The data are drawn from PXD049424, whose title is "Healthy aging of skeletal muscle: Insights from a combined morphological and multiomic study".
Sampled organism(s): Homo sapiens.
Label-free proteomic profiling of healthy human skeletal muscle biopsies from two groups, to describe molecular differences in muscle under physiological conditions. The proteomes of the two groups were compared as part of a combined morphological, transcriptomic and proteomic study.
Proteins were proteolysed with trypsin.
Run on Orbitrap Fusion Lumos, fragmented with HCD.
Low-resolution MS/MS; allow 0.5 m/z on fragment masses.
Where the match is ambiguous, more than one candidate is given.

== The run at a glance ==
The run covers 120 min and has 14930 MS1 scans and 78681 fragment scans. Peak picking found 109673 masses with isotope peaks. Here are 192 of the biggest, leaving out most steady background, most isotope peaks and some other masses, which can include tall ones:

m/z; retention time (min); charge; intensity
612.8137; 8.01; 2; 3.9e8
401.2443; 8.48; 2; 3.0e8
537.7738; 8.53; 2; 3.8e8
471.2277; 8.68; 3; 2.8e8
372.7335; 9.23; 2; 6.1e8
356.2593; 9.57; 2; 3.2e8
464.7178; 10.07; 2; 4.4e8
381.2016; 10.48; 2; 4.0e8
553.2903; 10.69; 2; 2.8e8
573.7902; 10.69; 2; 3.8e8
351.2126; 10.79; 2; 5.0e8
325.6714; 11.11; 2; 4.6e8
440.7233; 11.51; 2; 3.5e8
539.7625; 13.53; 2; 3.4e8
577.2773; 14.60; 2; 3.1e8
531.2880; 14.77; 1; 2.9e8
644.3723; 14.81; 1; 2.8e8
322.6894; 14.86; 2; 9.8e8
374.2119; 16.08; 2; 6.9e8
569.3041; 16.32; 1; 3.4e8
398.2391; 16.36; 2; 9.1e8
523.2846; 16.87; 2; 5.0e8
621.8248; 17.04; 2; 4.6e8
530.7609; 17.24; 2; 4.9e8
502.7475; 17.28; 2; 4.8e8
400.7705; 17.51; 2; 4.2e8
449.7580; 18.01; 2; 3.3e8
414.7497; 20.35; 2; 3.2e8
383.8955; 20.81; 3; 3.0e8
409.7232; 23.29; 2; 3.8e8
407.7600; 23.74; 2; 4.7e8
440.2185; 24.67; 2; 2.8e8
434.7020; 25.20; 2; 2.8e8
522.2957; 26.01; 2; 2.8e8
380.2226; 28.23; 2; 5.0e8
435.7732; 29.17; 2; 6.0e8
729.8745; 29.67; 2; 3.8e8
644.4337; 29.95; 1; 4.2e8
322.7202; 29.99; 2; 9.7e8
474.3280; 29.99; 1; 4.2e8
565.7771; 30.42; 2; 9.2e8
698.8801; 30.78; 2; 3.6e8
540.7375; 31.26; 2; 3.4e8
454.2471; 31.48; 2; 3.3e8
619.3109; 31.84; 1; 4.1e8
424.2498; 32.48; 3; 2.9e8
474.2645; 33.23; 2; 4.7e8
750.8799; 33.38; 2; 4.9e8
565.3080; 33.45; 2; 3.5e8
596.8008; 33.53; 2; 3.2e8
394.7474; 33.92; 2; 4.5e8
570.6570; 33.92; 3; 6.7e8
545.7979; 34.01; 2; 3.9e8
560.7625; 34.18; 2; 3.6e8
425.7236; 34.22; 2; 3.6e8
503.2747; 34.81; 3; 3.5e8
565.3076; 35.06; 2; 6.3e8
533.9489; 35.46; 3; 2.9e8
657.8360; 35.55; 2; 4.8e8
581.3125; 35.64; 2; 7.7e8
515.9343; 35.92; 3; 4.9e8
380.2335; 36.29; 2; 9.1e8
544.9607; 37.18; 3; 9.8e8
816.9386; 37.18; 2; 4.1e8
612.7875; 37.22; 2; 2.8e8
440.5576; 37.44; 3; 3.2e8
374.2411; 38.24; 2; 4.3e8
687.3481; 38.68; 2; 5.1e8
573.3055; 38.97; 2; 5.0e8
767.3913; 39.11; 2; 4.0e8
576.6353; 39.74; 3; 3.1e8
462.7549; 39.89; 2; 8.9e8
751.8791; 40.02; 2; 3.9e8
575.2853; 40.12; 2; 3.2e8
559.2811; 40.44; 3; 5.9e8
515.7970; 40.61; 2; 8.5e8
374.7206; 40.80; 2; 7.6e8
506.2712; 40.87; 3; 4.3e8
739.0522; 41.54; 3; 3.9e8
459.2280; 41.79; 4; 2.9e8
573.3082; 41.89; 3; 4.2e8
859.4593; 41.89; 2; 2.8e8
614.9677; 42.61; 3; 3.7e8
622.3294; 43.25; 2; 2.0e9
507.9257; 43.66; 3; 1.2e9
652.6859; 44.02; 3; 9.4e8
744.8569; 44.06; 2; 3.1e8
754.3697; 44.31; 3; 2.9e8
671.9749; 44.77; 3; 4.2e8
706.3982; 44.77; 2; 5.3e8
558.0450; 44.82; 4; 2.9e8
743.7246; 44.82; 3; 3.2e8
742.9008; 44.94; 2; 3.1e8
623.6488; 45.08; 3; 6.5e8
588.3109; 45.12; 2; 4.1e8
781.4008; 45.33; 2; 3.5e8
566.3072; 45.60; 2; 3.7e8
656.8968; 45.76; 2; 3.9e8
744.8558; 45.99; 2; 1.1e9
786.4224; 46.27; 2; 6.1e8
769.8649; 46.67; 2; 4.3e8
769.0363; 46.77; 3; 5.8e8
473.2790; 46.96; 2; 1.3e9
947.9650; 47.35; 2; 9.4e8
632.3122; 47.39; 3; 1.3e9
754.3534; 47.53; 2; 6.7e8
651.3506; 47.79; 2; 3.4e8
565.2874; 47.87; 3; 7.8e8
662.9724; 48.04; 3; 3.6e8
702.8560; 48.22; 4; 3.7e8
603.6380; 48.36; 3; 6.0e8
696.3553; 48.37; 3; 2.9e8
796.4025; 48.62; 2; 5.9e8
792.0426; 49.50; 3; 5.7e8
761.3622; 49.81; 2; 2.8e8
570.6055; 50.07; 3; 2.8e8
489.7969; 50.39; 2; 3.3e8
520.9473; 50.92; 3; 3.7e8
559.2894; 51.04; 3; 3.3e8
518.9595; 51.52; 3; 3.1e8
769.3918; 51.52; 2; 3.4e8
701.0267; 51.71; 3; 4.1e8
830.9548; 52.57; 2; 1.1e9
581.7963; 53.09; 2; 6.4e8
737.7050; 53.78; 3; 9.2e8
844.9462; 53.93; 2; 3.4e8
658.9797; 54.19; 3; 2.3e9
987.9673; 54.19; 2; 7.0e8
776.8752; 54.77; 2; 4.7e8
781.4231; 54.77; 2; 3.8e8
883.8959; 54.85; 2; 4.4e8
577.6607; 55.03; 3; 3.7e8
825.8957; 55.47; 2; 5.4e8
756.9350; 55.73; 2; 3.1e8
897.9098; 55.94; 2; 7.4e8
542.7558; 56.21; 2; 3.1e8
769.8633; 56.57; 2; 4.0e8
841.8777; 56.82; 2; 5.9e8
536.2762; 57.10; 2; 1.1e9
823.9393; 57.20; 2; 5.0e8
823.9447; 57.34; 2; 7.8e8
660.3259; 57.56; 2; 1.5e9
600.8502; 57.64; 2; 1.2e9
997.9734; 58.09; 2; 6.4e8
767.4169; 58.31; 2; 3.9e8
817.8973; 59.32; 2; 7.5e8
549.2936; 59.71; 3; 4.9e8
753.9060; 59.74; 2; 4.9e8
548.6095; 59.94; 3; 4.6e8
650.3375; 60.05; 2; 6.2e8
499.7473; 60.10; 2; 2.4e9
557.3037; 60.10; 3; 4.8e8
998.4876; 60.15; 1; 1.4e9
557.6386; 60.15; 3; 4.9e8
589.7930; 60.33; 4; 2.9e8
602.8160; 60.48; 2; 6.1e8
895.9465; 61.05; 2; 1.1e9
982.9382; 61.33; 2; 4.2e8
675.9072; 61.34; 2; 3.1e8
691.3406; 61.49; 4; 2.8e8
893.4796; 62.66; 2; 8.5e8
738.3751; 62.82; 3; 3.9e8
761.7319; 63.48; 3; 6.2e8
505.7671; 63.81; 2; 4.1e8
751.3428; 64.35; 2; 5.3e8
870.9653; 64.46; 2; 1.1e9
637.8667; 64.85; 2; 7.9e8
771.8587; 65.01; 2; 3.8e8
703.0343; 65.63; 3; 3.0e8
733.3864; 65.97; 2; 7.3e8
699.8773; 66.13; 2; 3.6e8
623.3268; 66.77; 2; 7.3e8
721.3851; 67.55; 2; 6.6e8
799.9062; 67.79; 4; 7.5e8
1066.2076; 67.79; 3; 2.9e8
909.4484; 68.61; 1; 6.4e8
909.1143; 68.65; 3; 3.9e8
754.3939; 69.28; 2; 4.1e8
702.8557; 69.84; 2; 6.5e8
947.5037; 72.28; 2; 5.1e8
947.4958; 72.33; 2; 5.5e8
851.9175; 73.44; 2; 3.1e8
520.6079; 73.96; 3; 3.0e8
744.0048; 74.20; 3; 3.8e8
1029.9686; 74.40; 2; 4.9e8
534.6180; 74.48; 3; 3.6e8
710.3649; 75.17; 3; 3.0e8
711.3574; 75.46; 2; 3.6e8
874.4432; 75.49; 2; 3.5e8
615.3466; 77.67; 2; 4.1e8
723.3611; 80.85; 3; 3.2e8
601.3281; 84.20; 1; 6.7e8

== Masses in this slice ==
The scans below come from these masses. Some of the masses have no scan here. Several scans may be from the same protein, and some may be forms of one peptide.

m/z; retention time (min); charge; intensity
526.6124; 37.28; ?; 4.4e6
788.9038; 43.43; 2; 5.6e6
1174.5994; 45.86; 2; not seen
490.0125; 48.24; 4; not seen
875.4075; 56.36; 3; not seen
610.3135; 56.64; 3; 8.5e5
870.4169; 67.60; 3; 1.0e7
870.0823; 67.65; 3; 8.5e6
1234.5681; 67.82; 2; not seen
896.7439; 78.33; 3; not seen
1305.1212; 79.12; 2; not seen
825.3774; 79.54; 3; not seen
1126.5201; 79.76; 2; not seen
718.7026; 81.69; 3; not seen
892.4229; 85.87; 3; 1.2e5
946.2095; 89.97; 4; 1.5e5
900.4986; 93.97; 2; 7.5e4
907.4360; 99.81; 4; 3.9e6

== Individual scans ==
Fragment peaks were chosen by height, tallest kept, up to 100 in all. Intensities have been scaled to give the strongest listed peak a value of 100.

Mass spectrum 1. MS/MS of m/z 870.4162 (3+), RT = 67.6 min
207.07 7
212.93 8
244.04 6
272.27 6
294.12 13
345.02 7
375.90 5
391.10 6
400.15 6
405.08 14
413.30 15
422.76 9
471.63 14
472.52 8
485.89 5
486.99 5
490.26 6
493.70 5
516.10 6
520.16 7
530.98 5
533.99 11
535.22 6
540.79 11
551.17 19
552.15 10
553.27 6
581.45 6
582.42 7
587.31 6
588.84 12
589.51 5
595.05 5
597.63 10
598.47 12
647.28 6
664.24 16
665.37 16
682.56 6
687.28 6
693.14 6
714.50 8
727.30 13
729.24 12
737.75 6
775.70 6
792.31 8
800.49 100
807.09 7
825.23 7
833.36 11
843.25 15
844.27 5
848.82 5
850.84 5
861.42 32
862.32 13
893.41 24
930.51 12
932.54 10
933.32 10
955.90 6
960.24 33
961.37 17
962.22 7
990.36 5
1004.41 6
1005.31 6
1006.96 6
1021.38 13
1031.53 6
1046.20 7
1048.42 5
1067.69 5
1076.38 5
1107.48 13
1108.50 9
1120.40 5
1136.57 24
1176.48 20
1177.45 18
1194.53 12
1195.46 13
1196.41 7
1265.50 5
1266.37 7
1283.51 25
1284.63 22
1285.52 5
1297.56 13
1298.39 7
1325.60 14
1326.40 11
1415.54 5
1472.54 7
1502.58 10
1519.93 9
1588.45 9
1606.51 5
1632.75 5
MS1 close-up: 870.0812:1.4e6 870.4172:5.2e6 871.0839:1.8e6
Suggested sequence: RTVEGGSSSVFSMFDQTQIQEFK via the M+1 peak
Chance of being right: 0.90
Not ruled out: nothing close
Source protein: Myosin regulatory light chain 11 (MYL11, Q96A32)
Peak labels: 294.12 y(2) +FK; 551.17 y(4) +QE; 664.24 y(5) +I; 792.31 y(6) +Q; 893.41 y(7) +T; 1021.38 y(8) +Q; 1136.57 y(9) +D; 1283.51 y(10) +F; 272.27 b(5)^2; 687.28 b(7) +GS; 861.42 b(9) +SS; 960.24 b(10) +V; 1107.48 b(11) +F; 1194.53 b(12) +S; 597.63 b(12)^2; 1325.60 b(13) +M; 1472.54 b(14) +F; 405.08 y(3)-H2O; 647.28 y(5)-NH3; 1004.41 y(8)-NH3; 1265.50 y(10)-H2O; 843.25 b(9)-H2O; 588.84 b(12)-H2O^2; 833.36 a(9); 1176.48 y(21)^2 or b(12)-H2O; 862.32 b(9)+i; 1108.50 b(11)+i; 1284.63 y(10)+i

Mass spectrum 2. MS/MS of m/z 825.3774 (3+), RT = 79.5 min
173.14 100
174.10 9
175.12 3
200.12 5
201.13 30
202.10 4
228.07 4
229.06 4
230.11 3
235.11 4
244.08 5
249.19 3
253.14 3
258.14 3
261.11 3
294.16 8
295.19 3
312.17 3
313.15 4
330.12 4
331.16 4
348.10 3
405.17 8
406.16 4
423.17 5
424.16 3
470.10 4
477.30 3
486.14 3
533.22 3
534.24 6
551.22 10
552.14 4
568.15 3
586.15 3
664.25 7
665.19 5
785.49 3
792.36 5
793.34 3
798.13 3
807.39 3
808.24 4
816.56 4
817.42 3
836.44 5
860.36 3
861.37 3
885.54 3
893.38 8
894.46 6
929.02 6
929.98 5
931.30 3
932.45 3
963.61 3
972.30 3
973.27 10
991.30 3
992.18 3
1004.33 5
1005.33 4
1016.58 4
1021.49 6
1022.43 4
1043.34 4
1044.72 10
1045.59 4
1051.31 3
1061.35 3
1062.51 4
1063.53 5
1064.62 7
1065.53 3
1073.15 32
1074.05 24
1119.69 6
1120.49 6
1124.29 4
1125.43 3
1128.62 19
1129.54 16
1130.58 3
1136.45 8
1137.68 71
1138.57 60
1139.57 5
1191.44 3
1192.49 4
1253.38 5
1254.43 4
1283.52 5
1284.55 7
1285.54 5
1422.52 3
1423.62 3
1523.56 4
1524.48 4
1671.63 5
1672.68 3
Suggested sequence: none found

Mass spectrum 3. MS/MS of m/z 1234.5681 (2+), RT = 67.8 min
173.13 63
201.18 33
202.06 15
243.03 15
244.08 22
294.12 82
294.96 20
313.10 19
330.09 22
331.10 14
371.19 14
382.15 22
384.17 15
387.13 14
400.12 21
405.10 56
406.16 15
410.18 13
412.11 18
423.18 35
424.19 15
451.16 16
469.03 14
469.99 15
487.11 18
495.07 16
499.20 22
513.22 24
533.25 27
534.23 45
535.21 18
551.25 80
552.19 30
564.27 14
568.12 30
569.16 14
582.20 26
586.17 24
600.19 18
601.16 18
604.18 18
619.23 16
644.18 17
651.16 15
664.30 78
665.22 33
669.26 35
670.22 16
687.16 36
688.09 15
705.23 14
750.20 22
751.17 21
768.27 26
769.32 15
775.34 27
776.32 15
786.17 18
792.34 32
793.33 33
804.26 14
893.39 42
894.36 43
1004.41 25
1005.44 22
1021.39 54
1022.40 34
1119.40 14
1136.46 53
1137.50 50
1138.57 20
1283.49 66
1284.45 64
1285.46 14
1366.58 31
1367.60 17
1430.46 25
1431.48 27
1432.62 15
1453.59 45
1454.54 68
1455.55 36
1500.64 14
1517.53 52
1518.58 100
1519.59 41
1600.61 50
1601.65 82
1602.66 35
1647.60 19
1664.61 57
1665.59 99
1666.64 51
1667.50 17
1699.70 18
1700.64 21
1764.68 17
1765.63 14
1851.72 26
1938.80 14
Suggested sequence: TVEGGSSSVFSM[Oxidation]FDQTQIQEFK
Chance of being right: 0.99
Not ruled out: nothing close
Source protein: Myosin regulatory light chain 11 (MYL11, Q96A32)
Peak labels: 294.12 y(2) +FK; 423.18 y(3) +E; 551.25 y(4) +Q; 664.30 y(5) +I; 792.34 y(6) +Q; 893.39 y(7) +T; 1021.39 y(8) +Q; 1136.46 y(9) +D; 1283.49 y(10) +F; 1430.46 y(11) +M[Oxidation]; 1517.53 y(12) +S; 1664.61 y(13) +F; 201.18 b(2) +TV; 330.09 b(3) +E; 387.13 b(4) +G; 705.23 b(8); 804.26 b(9) +V; 533.25 y(4)-H2O; 775.34 y(6)-NH3; 1119.40 y(9)-NH3; 1500.64 y(12)-NH3; 1647.60 y(13)-NH3; 513.22 b(6)-H2O; 600.19 b(7)-H2O; 687.16 b(8)-H2O; 786.17 b(9)-H2O; 173.13 a(2); 552.19 y(4)+i; 665.22 y(5)+i; 688.09 b(8)-H2O+i; 1022.40 y(8)+i; 1284.45 y(10)+i; 1431.48 y(11)+i

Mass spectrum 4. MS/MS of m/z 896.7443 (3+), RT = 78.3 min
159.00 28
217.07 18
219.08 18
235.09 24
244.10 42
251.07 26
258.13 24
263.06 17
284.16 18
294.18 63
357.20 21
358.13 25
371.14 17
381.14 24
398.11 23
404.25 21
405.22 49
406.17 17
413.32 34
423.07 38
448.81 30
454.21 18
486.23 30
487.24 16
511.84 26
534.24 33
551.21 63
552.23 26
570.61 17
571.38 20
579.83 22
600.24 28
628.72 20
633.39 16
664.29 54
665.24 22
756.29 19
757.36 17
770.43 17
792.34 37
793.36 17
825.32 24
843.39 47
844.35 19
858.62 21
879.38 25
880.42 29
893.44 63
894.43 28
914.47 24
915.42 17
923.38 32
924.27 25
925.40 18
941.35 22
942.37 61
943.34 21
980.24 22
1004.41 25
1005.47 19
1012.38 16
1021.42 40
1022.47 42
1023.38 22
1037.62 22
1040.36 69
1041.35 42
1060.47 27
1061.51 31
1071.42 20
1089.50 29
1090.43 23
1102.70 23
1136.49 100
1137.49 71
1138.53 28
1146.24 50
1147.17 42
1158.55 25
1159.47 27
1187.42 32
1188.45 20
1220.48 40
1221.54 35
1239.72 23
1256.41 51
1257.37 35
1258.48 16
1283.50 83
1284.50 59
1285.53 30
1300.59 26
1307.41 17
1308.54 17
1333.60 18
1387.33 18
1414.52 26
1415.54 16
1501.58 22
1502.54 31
Against scan 3, this peptide measures about 220.09 Da heavier. Recurring here: scan 3's y(3), y(4), y(5), y(6), y(7), y(8), y(9) and y(10).
Suggested sequence: RTVEGGS[Phospho]SSVFSMFDQTQIQEFK
Chance of being right: 0.80
Not ruled out: RTVEGGSS[Phospho]SVFSMFDQTQIQEFK (0.15)
Source protein: Myosin regulatory light chain 11 (MYL11, Q96A32)
Peak labels (top candidate): 294.18 y(2) +FK; 423.07 y(3) +E; 551.21 y(4) +Q; 664.29 y(5) +I; 792.34 y(6) +Q; 893.44 y(7) +T; 1021.42 y(8) +Q; 1136.49 y(9) +D; 1283.50 y(10) +F; 1414.52 y(11) +M; 1501.58 y(12) +S; 258.13 b(2) +RT; 357.20 b(3) +V; 486.23 b(4) +E; 244.10 b(4)^2; 600.24 b(6) +GG; 941.35 b(9) +S[Phospho]SS; 1040.36 b(10) +V; 1187.42 b(11) +F; 756.29 b(8)-H3PO4; 843.39 b(9)-H3PO4; 942.37 b(10)-H3PO4; 1089.50 b(11)-H3PO4; 628.72 b(12)-H2O^2; 1060.47 b(19)-H2O^2; 1012.38 a(10); 825.32 y(13)^2 or b(15)-H2O^2; 552.23 y(4)+i; 665.24 y(5)+i; 793.36 y(6)+i; 844.35 b(9)-H3PO4+i; 894.43 y(7)+i; 943.34 b(10)-H3PO4+i; 1041.35 b(10)+i; 1090.43 b(11)-H3PO4+i; 1137.49 y(9)+i; 1188.45 b(11)+i; 1284.50 y(10)+i; 1415.54 y(11)+i

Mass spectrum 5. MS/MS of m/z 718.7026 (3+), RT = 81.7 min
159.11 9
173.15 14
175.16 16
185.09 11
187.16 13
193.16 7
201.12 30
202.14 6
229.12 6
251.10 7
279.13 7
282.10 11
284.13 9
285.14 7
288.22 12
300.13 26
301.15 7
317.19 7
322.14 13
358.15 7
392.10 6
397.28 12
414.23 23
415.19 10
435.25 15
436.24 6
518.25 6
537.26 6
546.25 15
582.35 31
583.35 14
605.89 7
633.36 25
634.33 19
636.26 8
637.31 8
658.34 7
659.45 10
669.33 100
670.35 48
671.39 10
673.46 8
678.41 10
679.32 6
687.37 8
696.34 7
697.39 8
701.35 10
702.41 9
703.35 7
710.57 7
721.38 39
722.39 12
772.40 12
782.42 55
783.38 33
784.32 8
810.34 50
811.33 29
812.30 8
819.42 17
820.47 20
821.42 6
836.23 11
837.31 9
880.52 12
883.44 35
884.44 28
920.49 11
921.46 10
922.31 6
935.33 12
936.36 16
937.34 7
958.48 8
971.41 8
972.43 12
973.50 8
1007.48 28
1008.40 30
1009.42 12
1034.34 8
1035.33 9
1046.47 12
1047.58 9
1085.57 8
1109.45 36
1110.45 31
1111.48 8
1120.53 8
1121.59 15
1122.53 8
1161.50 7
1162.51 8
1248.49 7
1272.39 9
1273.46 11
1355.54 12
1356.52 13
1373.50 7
Suggested sequence: AEVEEYDVVISTVSPTFIR
Chance of being right: 0.99
Not ruled out: nothing close
Source protein: Dehydrogenase/reductase SDR family member 7C (DHRS7C, A6NNS2)
Peak labels: 175.16 y(1) +R; 288.22 y(2) +I; 435.25 y(3) +F; 633.36 y(5) +PT; 317.19 y(5)^2; 819.42 y(7) +VS; 920.49 y(8) +T; 1007.48 y(9) +S; 1120.53 y(10) +I; 201.12 b(2) +AE; 300.13 b(3) +V; 721.38 b(6) +EEY; 836.23 b(7) +D; 935.33 b(8) +V; 1034.34 b(9) +V; 810.34 b(15)^2; 282.10 b(3)-H2O; 659.45 b(12)-H2O^2; 173.15 a(2); 436.24 y(3)+i; 722.39 b(6)+i

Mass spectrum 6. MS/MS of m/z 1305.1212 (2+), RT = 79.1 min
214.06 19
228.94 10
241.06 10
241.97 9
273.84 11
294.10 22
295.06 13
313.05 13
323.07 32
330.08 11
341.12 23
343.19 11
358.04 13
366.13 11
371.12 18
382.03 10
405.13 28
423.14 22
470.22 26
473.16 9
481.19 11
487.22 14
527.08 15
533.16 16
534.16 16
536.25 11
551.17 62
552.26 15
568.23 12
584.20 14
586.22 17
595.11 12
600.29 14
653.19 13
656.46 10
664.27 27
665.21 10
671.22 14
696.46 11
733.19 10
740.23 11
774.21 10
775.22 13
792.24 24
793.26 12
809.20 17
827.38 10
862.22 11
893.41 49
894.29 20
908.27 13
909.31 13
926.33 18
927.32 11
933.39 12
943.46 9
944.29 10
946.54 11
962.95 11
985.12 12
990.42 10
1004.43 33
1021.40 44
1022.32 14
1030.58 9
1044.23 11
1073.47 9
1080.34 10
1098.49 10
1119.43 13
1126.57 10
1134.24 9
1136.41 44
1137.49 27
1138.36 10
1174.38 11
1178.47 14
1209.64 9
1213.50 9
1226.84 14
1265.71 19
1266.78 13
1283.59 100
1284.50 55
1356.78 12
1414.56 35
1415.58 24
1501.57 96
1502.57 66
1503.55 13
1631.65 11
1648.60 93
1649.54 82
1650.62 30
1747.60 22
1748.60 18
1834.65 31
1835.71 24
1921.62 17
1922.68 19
Relative to scan 3, this peptide measures about 141.11 Da heavier. The peaks in common include that scan's y(3), y(4), y(5), y(6), y(7), y(8), y(9) and y(10).
Suggested sequence: R[Deamidated]TVEGGSSSVFSMFDQTQIQEFK
Chance of being right: 0.90
Not ruled out: nothing close
Source protein: Myosin regulatory light chain 11 (MYL11, Q96A32)
Peak labels: 294.10 y(2) +FK; 423.14 y(3) +E; 551.17 y(4) +Q; 664.27 y(5) +I; 792.24 y(6) +Q; 893.41 y(7) +T; 1021.40 y(8) +Q; 1136.41 y(9) +D; 1283.59 y(10) +F; 1414.56 y(11) +M; 1501.57 y(12) +S; 1648.60 y(13) +F; 1747.60 y(14) +V; 1834.65 y(15) +S; 1126.57 y(20)^2; 358.04 b(3) +R[Deamidated]TV; 487.22 b(4) +E; 775.22 b(8); 862.22 b(9) +S; 405.13 y(3)-H2O; 533.16 y(4)-H2O; 1004.43 y(8)-NH3; 1119.43 y(9)-NH3; 1631.65 y(13)-NH3; 241.06 b(2)-H2O; 341.12 b(3)-NH3; 527.08 b(5)-NH3; 584.20 b(6)-NH3; 671.22 b(7)-NH3; 944.29 b(10)-NH3; 1178.47 b(12)-NH3; 330.08 a(3); 933.39 a(10); 552.26 y(4)+i; 665.21 y(5)+i; 793.26 y(6)+i; 894.29 y(7)+i; 1022.32 y(8)+i; 1137.49 y(9)+i; 1284.50 y(10)+i; 1415.58 y(11)+i; 1502.57 y(12)+i; 1649.54 y(13)+i; 1748.60 y(14)+i; 1835.71 y(15)+i

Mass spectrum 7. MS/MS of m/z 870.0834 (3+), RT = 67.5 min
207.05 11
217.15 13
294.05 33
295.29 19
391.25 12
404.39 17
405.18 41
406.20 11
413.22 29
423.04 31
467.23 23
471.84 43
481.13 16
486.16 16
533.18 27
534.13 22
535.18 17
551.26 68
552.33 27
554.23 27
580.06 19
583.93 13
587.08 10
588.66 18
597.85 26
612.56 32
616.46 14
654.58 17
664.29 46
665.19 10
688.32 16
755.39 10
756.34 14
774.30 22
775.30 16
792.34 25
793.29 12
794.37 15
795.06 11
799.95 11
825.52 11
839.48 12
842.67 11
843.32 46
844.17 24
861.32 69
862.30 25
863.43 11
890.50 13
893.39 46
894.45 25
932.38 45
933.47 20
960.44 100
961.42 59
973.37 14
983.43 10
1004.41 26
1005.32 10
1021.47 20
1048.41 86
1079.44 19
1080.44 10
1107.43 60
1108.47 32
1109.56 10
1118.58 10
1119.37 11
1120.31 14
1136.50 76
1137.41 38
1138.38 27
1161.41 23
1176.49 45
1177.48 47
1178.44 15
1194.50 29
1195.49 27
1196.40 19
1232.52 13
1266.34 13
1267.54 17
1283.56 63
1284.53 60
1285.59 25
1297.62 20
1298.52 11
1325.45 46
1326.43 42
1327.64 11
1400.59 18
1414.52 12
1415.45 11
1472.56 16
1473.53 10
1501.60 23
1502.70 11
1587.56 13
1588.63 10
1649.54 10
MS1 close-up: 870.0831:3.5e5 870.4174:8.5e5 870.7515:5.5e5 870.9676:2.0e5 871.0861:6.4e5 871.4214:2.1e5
Against scan 6, the neutral mass is about 1.00 Da lighter. Recurring here: that scan's y(5), y(6), y(7), y(8), y(9), y(10), y(11) and y(12).
Suggested sequence: RTVEGGSSSVFSMFDQTQIQEFK
Chance of being right: 0.99
Not ruled out: nothing close
Source protein: Myosin regulatory light chain 11 (MYL11, Q96A32)
Peak labels: 294.05 y(2) +FK; 423.04 y(3) +E; 551.26 y(4) +Q; 664.29 y(5) +I; 792.34 y(6) +Q; 893.39 y(7) +T; 1021.47 y(8) +Q; 1136.50 y(9) +D; 1283.56 y(10) +F; 1414.52 y(11) +M; 1501.60 y(12) +S; 486.16 b(4); 774.30 b(8); 861.32 b(9) +S; 960.44 b(10) +V; 1107.43 b(11) +F; 554.23 b(11)^2; 1194.50 b(12) +S; 597.85 b(12)^2; 1325.45 b(13) +M; 1472.56 b(14) +F; 1587.56 b(15) +D; 794.37 b(15)^2; 973.37 b(18)^2 +QTQ; 405.18 y(3)-H2O; 533.18 y(4)-H2O; 1004.41 y(8)-NH3; 756.34 b(8)-H2O; 843.32 b(9)-H2O; 588.66 b(12)-H2O^2; 932.38 a(10); 1176.49 y(21)^2 or b(12)-H2O; 406.20 y(3)-H2O+i; 552.33 y(4)+i; 665.19 y(5)+i; 793.29 y(6)+i; 844.17 b(9)-H2O+i; 862.30 b(9)+i; 894.45 y(7)+i; 1005.32 y(8)-NH3+i; 1108.47 b(11)+i; 1137.41 y(9)+i; 1195.49 b(12)+i; 1284.53 y(10)+i; 1326.43 b(13)+i; 1415.45 y(11)+i; 1473.53 b(14)+i; 1502.70 y(12)+i; 1588.63 b(15)+i

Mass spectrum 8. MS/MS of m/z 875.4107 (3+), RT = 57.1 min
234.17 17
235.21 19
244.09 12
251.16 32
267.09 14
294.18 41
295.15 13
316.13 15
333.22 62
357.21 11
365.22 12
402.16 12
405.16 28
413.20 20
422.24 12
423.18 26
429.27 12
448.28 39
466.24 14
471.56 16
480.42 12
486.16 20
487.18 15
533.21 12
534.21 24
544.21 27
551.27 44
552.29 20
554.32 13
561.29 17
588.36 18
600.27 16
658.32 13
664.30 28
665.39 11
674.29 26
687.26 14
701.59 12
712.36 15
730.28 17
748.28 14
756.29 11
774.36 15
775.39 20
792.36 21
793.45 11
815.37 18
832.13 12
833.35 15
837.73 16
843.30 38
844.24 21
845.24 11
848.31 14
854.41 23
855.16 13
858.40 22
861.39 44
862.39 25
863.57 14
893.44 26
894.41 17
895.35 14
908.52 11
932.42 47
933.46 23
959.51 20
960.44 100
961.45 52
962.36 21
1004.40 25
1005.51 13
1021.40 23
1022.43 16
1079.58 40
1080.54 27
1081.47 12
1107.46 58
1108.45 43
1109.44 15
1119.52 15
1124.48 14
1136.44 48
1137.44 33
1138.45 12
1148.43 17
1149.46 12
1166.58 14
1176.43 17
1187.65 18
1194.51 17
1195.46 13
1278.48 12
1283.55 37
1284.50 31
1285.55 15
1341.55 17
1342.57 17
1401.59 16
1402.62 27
Against scan 7, the neutral mass is about 15.98 Da heavier. Recurring here: that scan's y(3), y(4), y(5), y(6), y(7), y(8), y(9) and y(10). Shifted by that mass: that scan's b(13) to 1341.55.
Suggested sequence: RTVEGGSSSVFSM[Oxidation]FDQTQIQEFK
Chance of being right: 0.99
Not ruled out: nothing close
Source protein: Myosin regulatory light chain 11 (MYL11, Q96A32)
Peak labels: 294.18 y(2) +FK; 423.18 y(3) +E; 551.27 y(4) +Q; 664.30 y(5) +I; 792.36 y(6) +Q; 893.44 y(7) +T; 1021.40 y(8) +Q; 1136.44 y(9) +D; 1283.55 y(10) +F; 357.21 b(3) +RTV; 486.16 b(4) +E; 600.27 b(6) +GG; 687.26 b(7) +S; 774.36 b(8) +S; 861.39 b(9) +S; 960.44 b(10) +V; 1107.46 b(11) +F; 554.32 b(11)^2; 1194.51 b(12) +S; 1341.55 b(13) +M[Oxidation]; 405.16 y(3)-H2O; 533.21 y(4)-H2O; 534.21 y(4)-NH3; 775.39 y(6)-NH3; 1119.52 y(9)-NH3; 756.29 b(8)-H2O; 843.30 b(9)-H2O; 932.42 a(10); 833.35 a(9) or y(13)^2; 552.29 y(4)+i; 665.39 y(5)+i; 793.45 y(6)+i; 844.24 b(9)-H2O+i; 862.39 b(9)+i; 894.41 y(7)+i; 961.45 b(10)+i; 1022.43 y(8)+i; 1108.45 b(11)+i; 1137.44 y(9)+i; 1195.46 b(12)+i; 1284.50 y(10)+i; 1342.57 b(13)+i

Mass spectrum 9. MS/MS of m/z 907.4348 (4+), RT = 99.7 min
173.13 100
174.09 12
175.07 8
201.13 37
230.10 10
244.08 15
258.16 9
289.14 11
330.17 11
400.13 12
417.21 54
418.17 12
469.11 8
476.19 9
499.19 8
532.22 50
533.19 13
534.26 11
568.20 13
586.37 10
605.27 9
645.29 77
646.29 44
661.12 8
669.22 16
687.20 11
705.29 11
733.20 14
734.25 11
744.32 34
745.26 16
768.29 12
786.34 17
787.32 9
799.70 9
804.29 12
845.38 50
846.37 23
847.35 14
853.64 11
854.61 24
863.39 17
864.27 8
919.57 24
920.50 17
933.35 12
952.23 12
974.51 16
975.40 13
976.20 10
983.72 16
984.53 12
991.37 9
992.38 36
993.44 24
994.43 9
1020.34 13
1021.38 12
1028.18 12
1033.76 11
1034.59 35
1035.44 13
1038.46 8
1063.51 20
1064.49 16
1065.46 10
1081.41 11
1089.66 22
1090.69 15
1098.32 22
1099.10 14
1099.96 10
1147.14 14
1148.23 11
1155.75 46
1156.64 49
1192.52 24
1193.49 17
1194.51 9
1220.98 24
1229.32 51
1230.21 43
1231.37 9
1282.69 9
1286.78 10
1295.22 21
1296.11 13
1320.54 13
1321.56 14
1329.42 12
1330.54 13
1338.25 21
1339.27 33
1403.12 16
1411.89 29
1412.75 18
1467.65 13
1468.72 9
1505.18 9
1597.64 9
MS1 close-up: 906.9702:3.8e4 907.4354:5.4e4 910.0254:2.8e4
Suggested sequence: TVEGGSSSVFSMFDQTQIQEFKEAFTVIDQNR via the M+1 peak
Chance of being right: 0.70
Not ruled out: TVEGGSSSVFSMFDQTQ[Deamidated]IQEFKEAFTVIDQNR (0.05); TVEGGSSSVFSMFDQTQIQ[Deamidated]EFKEAFTVIDQNR (0.05)
Source protein: Myosin regulatory light chain 11 (MYL11, Q96A32)
Peak labels (top candidate): 175.07 y(1) +R; 289.14 y(2) +N; 417.21 y(3) +Q; 532.22 y(4) +D; 645.29 y(5) +I; 744.32 y(6) +V; 845.38 y(7) +T; 992.38 y(8) +F; 1063.51 y(9) +A; 1192.52 y(10) +E; 1320.54 y(11) +K; 1467.65 y(12) +F; 919.57 y(15)^2 +IQE; 983.72 y(16)^2 +Q; 1098.32 y(18)^2 +QT; 1155.75 y(19)^2 +D; 1229.32 y(20)^2 +F; 1338.25 y(22)^2 +SM; 1411.89 y(23)^2 +F; 1505.18 y(25)^2 +SV; 201.13 b(2) +TV; 330.17 b(3) +E; 705.29 b(8); 804.29 b(9) +V; 1038.46 b(11) +FS; 400.13 y(3)-NH3; 687.20 b(8)-H2O; 786.34 b(9)-H2O; 933.35 b(10)-H2O; 173.13 a(2); 418.17 y(3)+i; 533.19 y(4)+i; 745.26 y(6)+i; 787.32 b(9)-H2O+i; 846.37 y(7)+i; 993.44 y(8)+i; 1064.49 y(9)+i; 1193.49 y(10)+i; 1468.72 y(12)+i

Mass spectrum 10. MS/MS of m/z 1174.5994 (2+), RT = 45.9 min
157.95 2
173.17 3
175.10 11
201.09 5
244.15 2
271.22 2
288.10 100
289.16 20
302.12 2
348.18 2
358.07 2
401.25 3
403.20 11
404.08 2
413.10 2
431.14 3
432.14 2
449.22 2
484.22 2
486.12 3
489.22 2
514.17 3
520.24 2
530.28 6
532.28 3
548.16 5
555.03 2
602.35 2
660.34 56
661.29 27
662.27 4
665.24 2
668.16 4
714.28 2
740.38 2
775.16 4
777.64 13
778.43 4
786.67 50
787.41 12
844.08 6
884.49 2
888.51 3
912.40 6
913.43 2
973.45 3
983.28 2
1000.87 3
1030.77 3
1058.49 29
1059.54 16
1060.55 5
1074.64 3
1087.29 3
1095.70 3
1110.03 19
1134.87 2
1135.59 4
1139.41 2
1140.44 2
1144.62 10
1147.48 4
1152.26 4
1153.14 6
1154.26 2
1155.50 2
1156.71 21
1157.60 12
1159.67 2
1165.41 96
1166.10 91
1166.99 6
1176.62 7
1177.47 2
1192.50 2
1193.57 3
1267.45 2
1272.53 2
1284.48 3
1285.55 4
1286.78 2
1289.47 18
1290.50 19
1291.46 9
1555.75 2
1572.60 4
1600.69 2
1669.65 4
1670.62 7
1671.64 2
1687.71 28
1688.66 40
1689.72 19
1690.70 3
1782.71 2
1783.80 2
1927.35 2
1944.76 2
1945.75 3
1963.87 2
Suggested sequence: EAFTVIDQN[Deamidated]RDGIIDKEDLR
Chance of being right: 0.40
Not ruled out: EAFTVIDQ[Deamidated]NRDGIIDKEDLR (0.35); EAFTVIDQNRDGIIDKEDLR via the M+1 peak (0.05)
Source protein: Myosin regulatory light chain 11 (MYL11, Q96A32)
Peak labels (top candidate): 175.10 y(1) +R; 288.10 y(2) +L; 403.20 y(3) +D; 532.28 y(4) +E; 660.34 y(5) +K; 775.16 y(6) +D; 888.51 y(7) +I; 1058.49 y(9) +GI; 1572.60 y(13); 786.67 y(13)^2; 1687.71 y(14) +D; 1000.87 y(17)^2 +TVI; 1074.64 y(18)^2 +F; 1110.03 y(19)^2 +A; 201.09 b(2) +EA; 548.16 b(5) +FTV; 661.29 b(6) +I; 1290.50 b(11); 1688.66 b(15); 1945.75 b(17) +KE; 514.17 y(4)-H2O; 1155.50 y(10)-H2O; 1669.65 y(14)-H2O; 431.14 b(4)-H2O; 530.28 b(5)-H2O; 1272.53 b(11)-H2O; 1147.48 a(10); 1165.41 precursor-H2O^2; 404.08 y(3)+i; 662.27 b(6)+i; 1059.54 y(9)+i; 1291.46 b(11)+i; 1689.72 b(15)+i

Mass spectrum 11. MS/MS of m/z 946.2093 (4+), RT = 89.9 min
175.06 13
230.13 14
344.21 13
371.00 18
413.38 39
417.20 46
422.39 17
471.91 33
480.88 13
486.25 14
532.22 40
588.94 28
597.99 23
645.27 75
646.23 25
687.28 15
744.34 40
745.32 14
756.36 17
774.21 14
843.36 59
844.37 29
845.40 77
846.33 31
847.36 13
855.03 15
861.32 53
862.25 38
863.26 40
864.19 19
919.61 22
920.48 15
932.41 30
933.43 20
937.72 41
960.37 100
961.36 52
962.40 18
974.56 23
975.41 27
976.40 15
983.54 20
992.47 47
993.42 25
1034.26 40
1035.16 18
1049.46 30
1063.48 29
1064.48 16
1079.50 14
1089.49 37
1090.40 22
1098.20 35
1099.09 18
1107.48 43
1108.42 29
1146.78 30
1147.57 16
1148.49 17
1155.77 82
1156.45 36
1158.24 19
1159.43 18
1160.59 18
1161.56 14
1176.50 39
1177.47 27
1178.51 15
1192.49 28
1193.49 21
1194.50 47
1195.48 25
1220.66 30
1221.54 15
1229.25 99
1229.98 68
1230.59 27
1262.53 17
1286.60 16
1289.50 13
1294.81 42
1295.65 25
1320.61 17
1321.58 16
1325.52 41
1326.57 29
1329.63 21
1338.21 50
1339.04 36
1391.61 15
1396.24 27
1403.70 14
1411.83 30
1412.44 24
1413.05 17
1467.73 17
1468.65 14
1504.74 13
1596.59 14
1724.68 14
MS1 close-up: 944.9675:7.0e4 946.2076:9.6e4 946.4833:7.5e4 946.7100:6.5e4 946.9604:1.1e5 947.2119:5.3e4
Compared with scan 7, the neutral mass is about 1173.58 Da heavier. Recurring here: scan 7's b(4), b(8), b(9), b(10), b(11), b(12), b(12)^2 and b(13). Shifted by that mass: scan 7's y(2) to 1467.73 (y(12) here), y(4) to 1724.68 (y(14) here).
Suggested sequence: RTVEGGSSSVFSMFDQTQIQEFKEAFTVIDQNR
Chance of being right: 0.99
Not ruled out: nothing close
Source protein: Myosin regulatory light chain 11 (MYL11, Q96A32)
Peak labels: 175.06 y(1) +R; 417.20 y(3) +QN; 532.22 y(4) +D; 645.27 y(5) +I; 744.34 y(6) +V; 845.40 y(7) +T; 992.47 y(8) +F; 1063.48 y(9) +A; 1192.49 y(10) +E; 1320.61 y(11) +K; 1467.73 y(12) +F; 1724.68 y(14) +QE; 919.61 y(15)^2 +I; 983.54 y(16)^2 +Q; 1034.26 y(17)^2 +T; 1098.20 y(18)^2 +Q; 1155.77 y(19)^2 +D; 1229.25 y(20)^2 +F; 1294.81 y(21)^2 +M; 1338.21 y(22)^2 +S; 1411.83 y(23)^2 +F; 1504.74 y(25)^2 +SV; 486.25 b(4); 687.28 b(7) +GGS; 344.21 b(7)^2; 774.21 b(8) +S; 861.32 b(9) +S; 960.37 b(10) +V; 480.88 b(10)^2; 1107.48 b(11) +F; 1194.50 b(12) +S; 597.99 b(12)^2; 1325.52 b(13) +M; 1158.24 b(21)^2; 975.41 y(8)-NH3; 756.36 b(8)-H2O; 843.36 b(9)-H2O; 1176.50 b(12)-H2O; 230.13 a(2); 1079.50 a(11); 646.23 y(5)+i; 745.32 y(6)+i; 844.37 b(9)-H2O+i; 846.33 y(7)+i; 961.36 b(10)+i; 976.40 y(8)-NH3+i; 993.42 y(8)+i; 1064.48 y(9)+i; 1108.42 b(11)+i; 1193.49 y(10)+i; 1195.48 b(12)+i; 1321.58 y(11)+i; 1326.57 b(13)+i; 1468.65 y(12)+i

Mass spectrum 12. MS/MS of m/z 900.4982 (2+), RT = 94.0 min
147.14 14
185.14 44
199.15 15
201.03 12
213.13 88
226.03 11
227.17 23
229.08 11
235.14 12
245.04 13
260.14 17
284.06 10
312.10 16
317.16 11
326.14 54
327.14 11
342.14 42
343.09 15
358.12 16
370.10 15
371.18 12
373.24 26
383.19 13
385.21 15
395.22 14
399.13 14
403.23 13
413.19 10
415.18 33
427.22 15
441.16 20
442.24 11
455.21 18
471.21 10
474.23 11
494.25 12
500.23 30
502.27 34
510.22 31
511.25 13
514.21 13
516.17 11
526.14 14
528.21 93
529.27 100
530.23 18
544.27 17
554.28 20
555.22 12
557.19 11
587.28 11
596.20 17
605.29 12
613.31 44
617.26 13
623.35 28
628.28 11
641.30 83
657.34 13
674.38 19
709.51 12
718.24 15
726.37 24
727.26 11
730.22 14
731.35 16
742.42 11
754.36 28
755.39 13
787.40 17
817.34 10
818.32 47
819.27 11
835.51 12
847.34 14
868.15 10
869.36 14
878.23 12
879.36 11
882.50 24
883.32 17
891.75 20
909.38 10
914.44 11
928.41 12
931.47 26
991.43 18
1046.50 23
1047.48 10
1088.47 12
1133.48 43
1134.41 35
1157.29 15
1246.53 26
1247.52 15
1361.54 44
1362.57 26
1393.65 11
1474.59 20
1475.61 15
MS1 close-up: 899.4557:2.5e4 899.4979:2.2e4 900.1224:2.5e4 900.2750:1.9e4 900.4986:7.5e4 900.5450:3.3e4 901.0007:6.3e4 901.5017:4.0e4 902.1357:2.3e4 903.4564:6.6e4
Suggested sequence: LVLLDLSDISCVPDVAK
Chance of being right: 0.99
Not ruled out: nothing close
Source protein: Dehydrogenase/reductase SDR family member 7C (DHRS7C, A6NNS2)
Peak labels: 147.14 y(1) +K; 317.16 y(3) +VA; 529.27 y(5) +PD; 628.28 y(6) +V; 731.35 y(7) +C; 818.32 y(8) +S; 931.47 y(9) +I; 1046.50 y(10) +D; 1133.48 y(11) +S; 1246.53 y(12) +L; 1361.54 y(13) +D; 1474.59 y(14) +L; 213.13 b(2) +LV; 326.14 b(3) +L; 554.28 b(5) +LD; 754.36 b(7) +LS; 869.36 b(8) +D; 201.03 y(2)-NH3; 415.18 y(4)-NH3; 914.44 y(9)-NH3; 185.14 a(2); 726.37 a(7); 530.23 y(5)+i; 755.39 b(7)+i; 819.27 y(8)+i; 1047.48 y(10)+i; 1134.41 y(11)+i; 1247.52 y(12)+i; 1362.57 y(13)+i; 1475.61 y(14)+i

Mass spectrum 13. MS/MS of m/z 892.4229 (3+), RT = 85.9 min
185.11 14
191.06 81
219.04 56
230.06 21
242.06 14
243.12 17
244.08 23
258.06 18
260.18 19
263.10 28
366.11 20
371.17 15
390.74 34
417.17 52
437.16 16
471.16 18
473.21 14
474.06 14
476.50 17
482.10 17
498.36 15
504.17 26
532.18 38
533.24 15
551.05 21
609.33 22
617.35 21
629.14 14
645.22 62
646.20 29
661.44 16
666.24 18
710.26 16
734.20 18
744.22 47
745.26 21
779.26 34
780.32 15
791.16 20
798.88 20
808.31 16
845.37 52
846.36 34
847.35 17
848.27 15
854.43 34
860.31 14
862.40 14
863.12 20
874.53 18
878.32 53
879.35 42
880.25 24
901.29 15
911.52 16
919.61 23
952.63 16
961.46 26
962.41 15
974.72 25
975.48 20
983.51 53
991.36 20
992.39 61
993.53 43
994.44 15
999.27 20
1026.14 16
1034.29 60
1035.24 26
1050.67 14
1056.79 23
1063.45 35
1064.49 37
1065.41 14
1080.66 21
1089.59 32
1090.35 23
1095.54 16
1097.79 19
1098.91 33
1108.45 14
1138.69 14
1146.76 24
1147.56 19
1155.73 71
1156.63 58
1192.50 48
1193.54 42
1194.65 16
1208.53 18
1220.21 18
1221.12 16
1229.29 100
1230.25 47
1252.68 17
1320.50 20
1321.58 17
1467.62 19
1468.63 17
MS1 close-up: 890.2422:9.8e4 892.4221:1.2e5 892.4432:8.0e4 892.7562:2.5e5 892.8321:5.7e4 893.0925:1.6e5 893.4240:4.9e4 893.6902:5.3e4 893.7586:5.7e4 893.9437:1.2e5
Relative to scan 11, the neutral mass is about 1106.56 Da lighter. Recurring here: scan 11's y(9), y(10), y(12), y(15)^2, y(16)^2, y(17)^2, y(19)^2 and y(20)^2. Shifted by that mass: scan 11's b(13) to 219.04 (b(2) here).
Suggested sequence: SMFDQTQIQEFKEAFTVIDQNR
Chance of being right: 0.90
Not ruled out: nothing close
Source protein: Myosin regulatory light chain 11 (MYL11, Q96A32)
Peak labels: 417.17 y(3) +QNR; 532.18 y(4) +D; 645.22 y(5) +I; 744.22 y(6) +V; 845.37 y(7) +T; 992.39 y(8) +F; 1063.45 y(9) +A; 1192.50 y(10) +E; 1467.62 y(12) +FK; 798.88 y(13)^2 +E; 863.12 y(14)^2 +Q; 919.61 y(15)^2 +I; 983.51 y(16)^2 +Q; 1034.29 y(17)^2 +T; 1155.73 y(19)^2 +DQ; 1229.29 y(20)^2 +F; 219.04 b(2) +SM; 366.11 b(3) +F; 710.26 b(6) +DQT; 1208.53 b(10); 191.06 a(2); 533.24 y(4)+i; 646.20 y(5)+i; 745.26 y(6)+i; 846.36 y(7)+i; 993.53 y(8)+i; 1193.54 y(10)+i; 1468.63 y(12)+i

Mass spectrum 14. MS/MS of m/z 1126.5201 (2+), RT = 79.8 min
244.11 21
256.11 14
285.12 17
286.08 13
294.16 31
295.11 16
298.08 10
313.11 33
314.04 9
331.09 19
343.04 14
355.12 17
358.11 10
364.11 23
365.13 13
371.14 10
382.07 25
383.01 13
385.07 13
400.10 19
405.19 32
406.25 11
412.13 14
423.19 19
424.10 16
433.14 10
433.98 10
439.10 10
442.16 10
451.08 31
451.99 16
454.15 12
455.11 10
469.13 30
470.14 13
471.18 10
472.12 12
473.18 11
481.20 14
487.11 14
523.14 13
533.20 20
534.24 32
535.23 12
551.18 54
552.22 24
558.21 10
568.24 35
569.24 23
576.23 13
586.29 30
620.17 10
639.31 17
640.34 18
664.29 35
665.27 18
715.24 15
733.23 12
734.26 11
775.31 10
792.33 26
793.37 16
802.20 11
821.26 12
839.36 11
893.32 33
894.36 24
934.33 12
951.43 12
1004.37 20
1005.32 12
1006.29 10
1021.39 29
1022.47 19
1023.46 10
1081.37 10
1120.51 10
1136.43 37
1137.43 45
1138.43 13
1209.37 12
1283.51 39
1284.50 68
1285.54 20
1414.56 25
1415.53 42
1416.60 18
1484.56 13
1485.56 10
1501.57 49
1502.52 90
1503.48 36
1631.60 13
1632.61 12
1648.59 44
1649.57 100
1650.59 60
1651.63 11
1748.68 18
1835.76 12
Against scan 7, this peptide measures about 356.20 Da lighter. Shared peaks include scan 7's y(5), y(6), y(7), y(8), y(9), y(10), y(11) and y(12).
Suggested sequence: EGGSSSVFSMFDQTQIQEFK
Chance of being right: 0.99
Not ruled out: nothing close
Source protein: Myosin regulatory light chain 11 (MYL11, Q96A32)
Peak labels: 294.16 y(2) +FK; 423.19 y(3) +E; 551.18 y(4) +Q; 664.29 y(5) +I; 792.33 y(6) +Q; 893.32 y(7) +T; 1021.39 y(8) +Q; 1136.43 y(9) +D; 1283.51 y(10) +F; 1414.56 y(11) +M; 1501.57 y(12) +S; 1648.59 y(13) +F; 244.11 b(3) +EGG; 331.09 b(4) +S; 533.20 y(4)-H2O; 775.31 y(6)-NH3; 1004.37 y(8)-NH3; 1484.56 y(12)-NH3; 1631.60 y(13)-NH3; 400.10 b(5)-H2O; 487.11 b(6)-H2O; 733.23 b(8)-H2O; 576.23 a(7); 552.22 y(4)+i; 665.27 y(5)+i; 793.37 y(6)+i; 894.36 y(7)+i; 1005.32 y(8)-NH3+i; 1022.47 y(8)+i; 1485.56 y(12)-NH3+i; 1632.61 y(13)-NH3+i

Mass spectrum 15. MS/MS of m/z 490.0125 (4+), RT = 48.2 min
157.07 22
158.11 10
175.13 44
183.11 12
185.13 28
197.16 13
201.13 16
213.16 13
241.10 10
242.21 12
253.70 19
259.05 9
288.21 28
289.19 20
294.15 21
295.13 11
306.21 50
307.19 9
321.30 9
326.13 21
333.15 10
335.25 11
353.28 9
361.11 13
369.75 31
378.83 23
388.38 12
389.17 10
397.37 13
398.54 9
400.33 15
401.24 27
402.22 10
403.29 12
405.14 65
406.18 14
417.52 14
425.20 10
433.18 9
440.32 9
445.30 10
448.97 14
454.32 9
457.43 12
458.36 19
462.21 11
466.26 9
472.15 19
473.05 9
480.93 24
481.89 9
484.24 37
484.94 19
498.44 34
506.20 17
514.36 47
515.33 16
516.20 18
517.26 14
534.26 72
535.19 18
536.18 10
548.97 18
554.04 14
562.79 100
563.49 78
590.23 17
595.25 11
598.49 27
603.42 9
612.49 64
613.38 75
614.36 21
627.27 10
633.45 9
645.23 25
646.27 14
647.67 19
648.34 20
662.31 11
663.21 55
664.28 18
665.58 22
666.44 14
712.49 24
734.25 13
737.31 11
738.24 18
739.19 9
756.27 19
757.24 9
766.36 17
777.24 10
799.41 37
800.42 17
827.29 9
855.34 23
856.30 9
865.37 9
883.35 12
Suggested sequence: KLTYGVHPVEVAEEVMR
Chance of being right: 0.99
Not ruled out: nothing close
Source protein: Dehydrogenase/reductase SDR family member 7C (DHRS7C, A6NNS2)
Peak labels: 175.13 y(1) +R; 306.21 y(2) +M; 405.14 y(3) +V; 534.26 y(4) +E; 663.21 y(5) +E; 734.25 y(6) +A; 242.21 b(2) +KL; 506.20 b(4) +TY; 662.31 b(6) +GV; 799.41 b(7) +H; 448.97 b(8)^2 +P; 498.44 b(9)^2 +V; 562.79 b(10)^2 +E; 612.49 b(11)^2 +V; 712.49 b(13)^2 +AE; 648.34 y(11)^2 or b(12)^2; 406.18 y(3)+i; 535.19 y(4)+i; 664.28 y(5)+i; 800.42 b(7)+i

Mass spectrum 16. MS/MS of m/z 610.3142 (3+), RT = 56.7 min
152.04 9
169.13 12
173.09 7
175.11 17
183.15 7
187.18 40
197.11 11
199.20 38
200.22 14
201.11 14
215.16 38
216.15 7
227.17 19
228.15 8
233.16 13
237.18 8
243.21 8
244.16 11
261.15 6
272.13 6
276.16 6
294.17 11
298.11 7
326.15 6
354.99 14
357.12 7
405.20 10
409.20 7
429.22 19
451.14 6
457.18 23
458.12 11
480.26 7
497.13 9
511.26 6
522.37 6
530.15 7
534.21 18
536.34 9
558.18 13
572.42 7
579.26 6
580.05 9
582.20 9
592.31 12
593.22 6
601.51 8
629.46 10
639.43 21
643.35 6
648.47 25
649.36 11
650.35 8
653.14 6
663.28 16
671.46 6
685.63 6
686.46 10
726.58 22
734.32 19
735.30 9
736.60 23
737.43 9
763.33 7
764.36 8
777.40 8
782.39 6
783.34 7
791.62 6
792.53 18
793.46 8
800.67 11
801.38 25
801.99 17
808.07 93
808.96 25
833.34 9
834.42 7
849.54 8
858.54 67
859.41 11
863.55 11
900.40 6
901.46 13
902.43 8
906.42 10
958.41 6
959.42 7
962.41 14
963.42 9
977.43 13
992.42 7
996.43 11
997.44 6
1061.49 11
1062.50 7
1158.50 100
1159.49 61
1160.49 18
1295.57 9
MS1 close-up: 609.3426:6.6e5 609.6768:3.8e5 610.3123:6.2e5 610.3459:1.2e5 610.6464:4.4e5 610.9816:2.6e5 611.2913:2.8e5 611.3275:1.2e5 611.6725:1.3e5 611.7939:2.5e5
Compared with scan 15, the neutral mass is about 128.10 Da lighter. The peaks in common include that scan's y(1), y(3), y(4), y(5) and y(6). Shifted by that mass: that scan's b(7) to 671.46 (b(6) here).
Suggested sequence: LTYGVHPVEVAEEVMR
Chance of being right: 0.99
Not ruled out: nothing close
Source protein: Dehydrogenase/reductase SDR family member 7C (DHRS7C, A6NNS2)
Peak labels: 175.11 y(1) +R; 405.20 y(3) +VM; 534.21 y(4) +E; 663.28 y(5) +E; 734.32 y(6) +A; 833.34 y(7) +V; 962.41 y(8) +E; 1061.49 y(9) +V; 1158.50 y(10) +P; 580.05 y(10)^2; 726.58 y(13)^2 +GVH; 808.07 y(14)^2 +Y; 858.54 y(15)^2 +T; 215.16 b(2) +LT; 671.46 b(6); 996.43 b(9) +PVE; 522.37 y(9)-H2O^2; 197.11 b(2)-H2O; 187.18 a(2); 643.35 a(6); 639.43 b(12)-H2O^2 or y(11)-H2O^2; 648.47 y(11)^2 or b(12)^2; 1295.57 y(11) or b(12); 735.30 y(6)+i; 963.42 y(8)+i; 997.44 b(9)+i; 1062.50 y(9)+i; 1159.49 y(10)+i

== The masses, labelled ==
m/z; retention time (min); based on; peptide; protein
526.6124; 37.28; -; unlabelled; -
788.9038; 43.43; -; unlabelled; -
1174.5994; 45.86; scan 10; EAFTVIDQN[Deamidated]RDGIIDKEDLR (modification uncertain); MYL11
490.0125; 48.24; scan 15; KLTYGVHPVEVAEEVMR; DHRS7C
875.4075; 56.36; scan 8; RTVEGGSSSVFSM[Oxidation]FDQTQIQEFK; MYL11
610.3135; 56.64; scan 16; LTYGVHPVEVAEEVMR; DHRS7C
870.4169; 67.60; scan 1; RTVEGGSSSVFSMFDQTQIQEFK via the M+1 peak; MYL11
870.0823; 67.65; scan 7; RTVEGGSSSVFSMFDQTQIQEFK; MYL11
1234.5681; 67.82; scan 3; TVEGGSSSVFSM[Oxidation]FDQTQIQEFK; MYL11
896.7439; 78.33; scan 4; RTVEGGS[Phospho]SSVFSMFDQTQIQEFK (site uncertain); MYL11
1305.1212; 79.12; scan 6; R[Deamidated]TVEGGSSSVFSMFDQTQIQEFK; MYL11
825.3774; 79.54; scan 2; unlabelled; -
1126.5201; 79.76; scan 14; EGGSSSVFSMFDQTQIQEFK; MYL11
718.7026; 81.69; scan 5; AEVEEYDVVISTVSPTFIR; DHRS7C
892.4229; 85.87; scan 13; SMFDQTQIQEFKEAFTVIDQNR; MYL11
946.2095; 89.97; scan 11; RTVEGGSSSVFSMFDQTQIQEFKEAFTVIDQNR; MYL11
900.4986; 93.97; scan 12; LVLLDLSDISCVPDVAK; DHRS7C
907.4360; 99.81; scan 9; TVEGGSSSVFSMFDQTQIQEFKEAFTVIDQNR via the M+1 peak (modification uncertain); MYL11

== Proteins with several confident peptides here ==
- Scans 1, 3, 4, 6, 7, 8, 9, 10, 11, 13 and 14: 7 peptides of Myosin regulatory light chain 11 (MYL11, Q96A32). These scans cover residues 9-51 of its 169 residues.
- Scans 5, 12, 15 and 16: 4 peptides of Dehydrogenase/reductase SDR family member 7C (DHRS7C, A6NNS2). These scans cover residues 96-112, 208-226 and 248-264 of its 312 residues.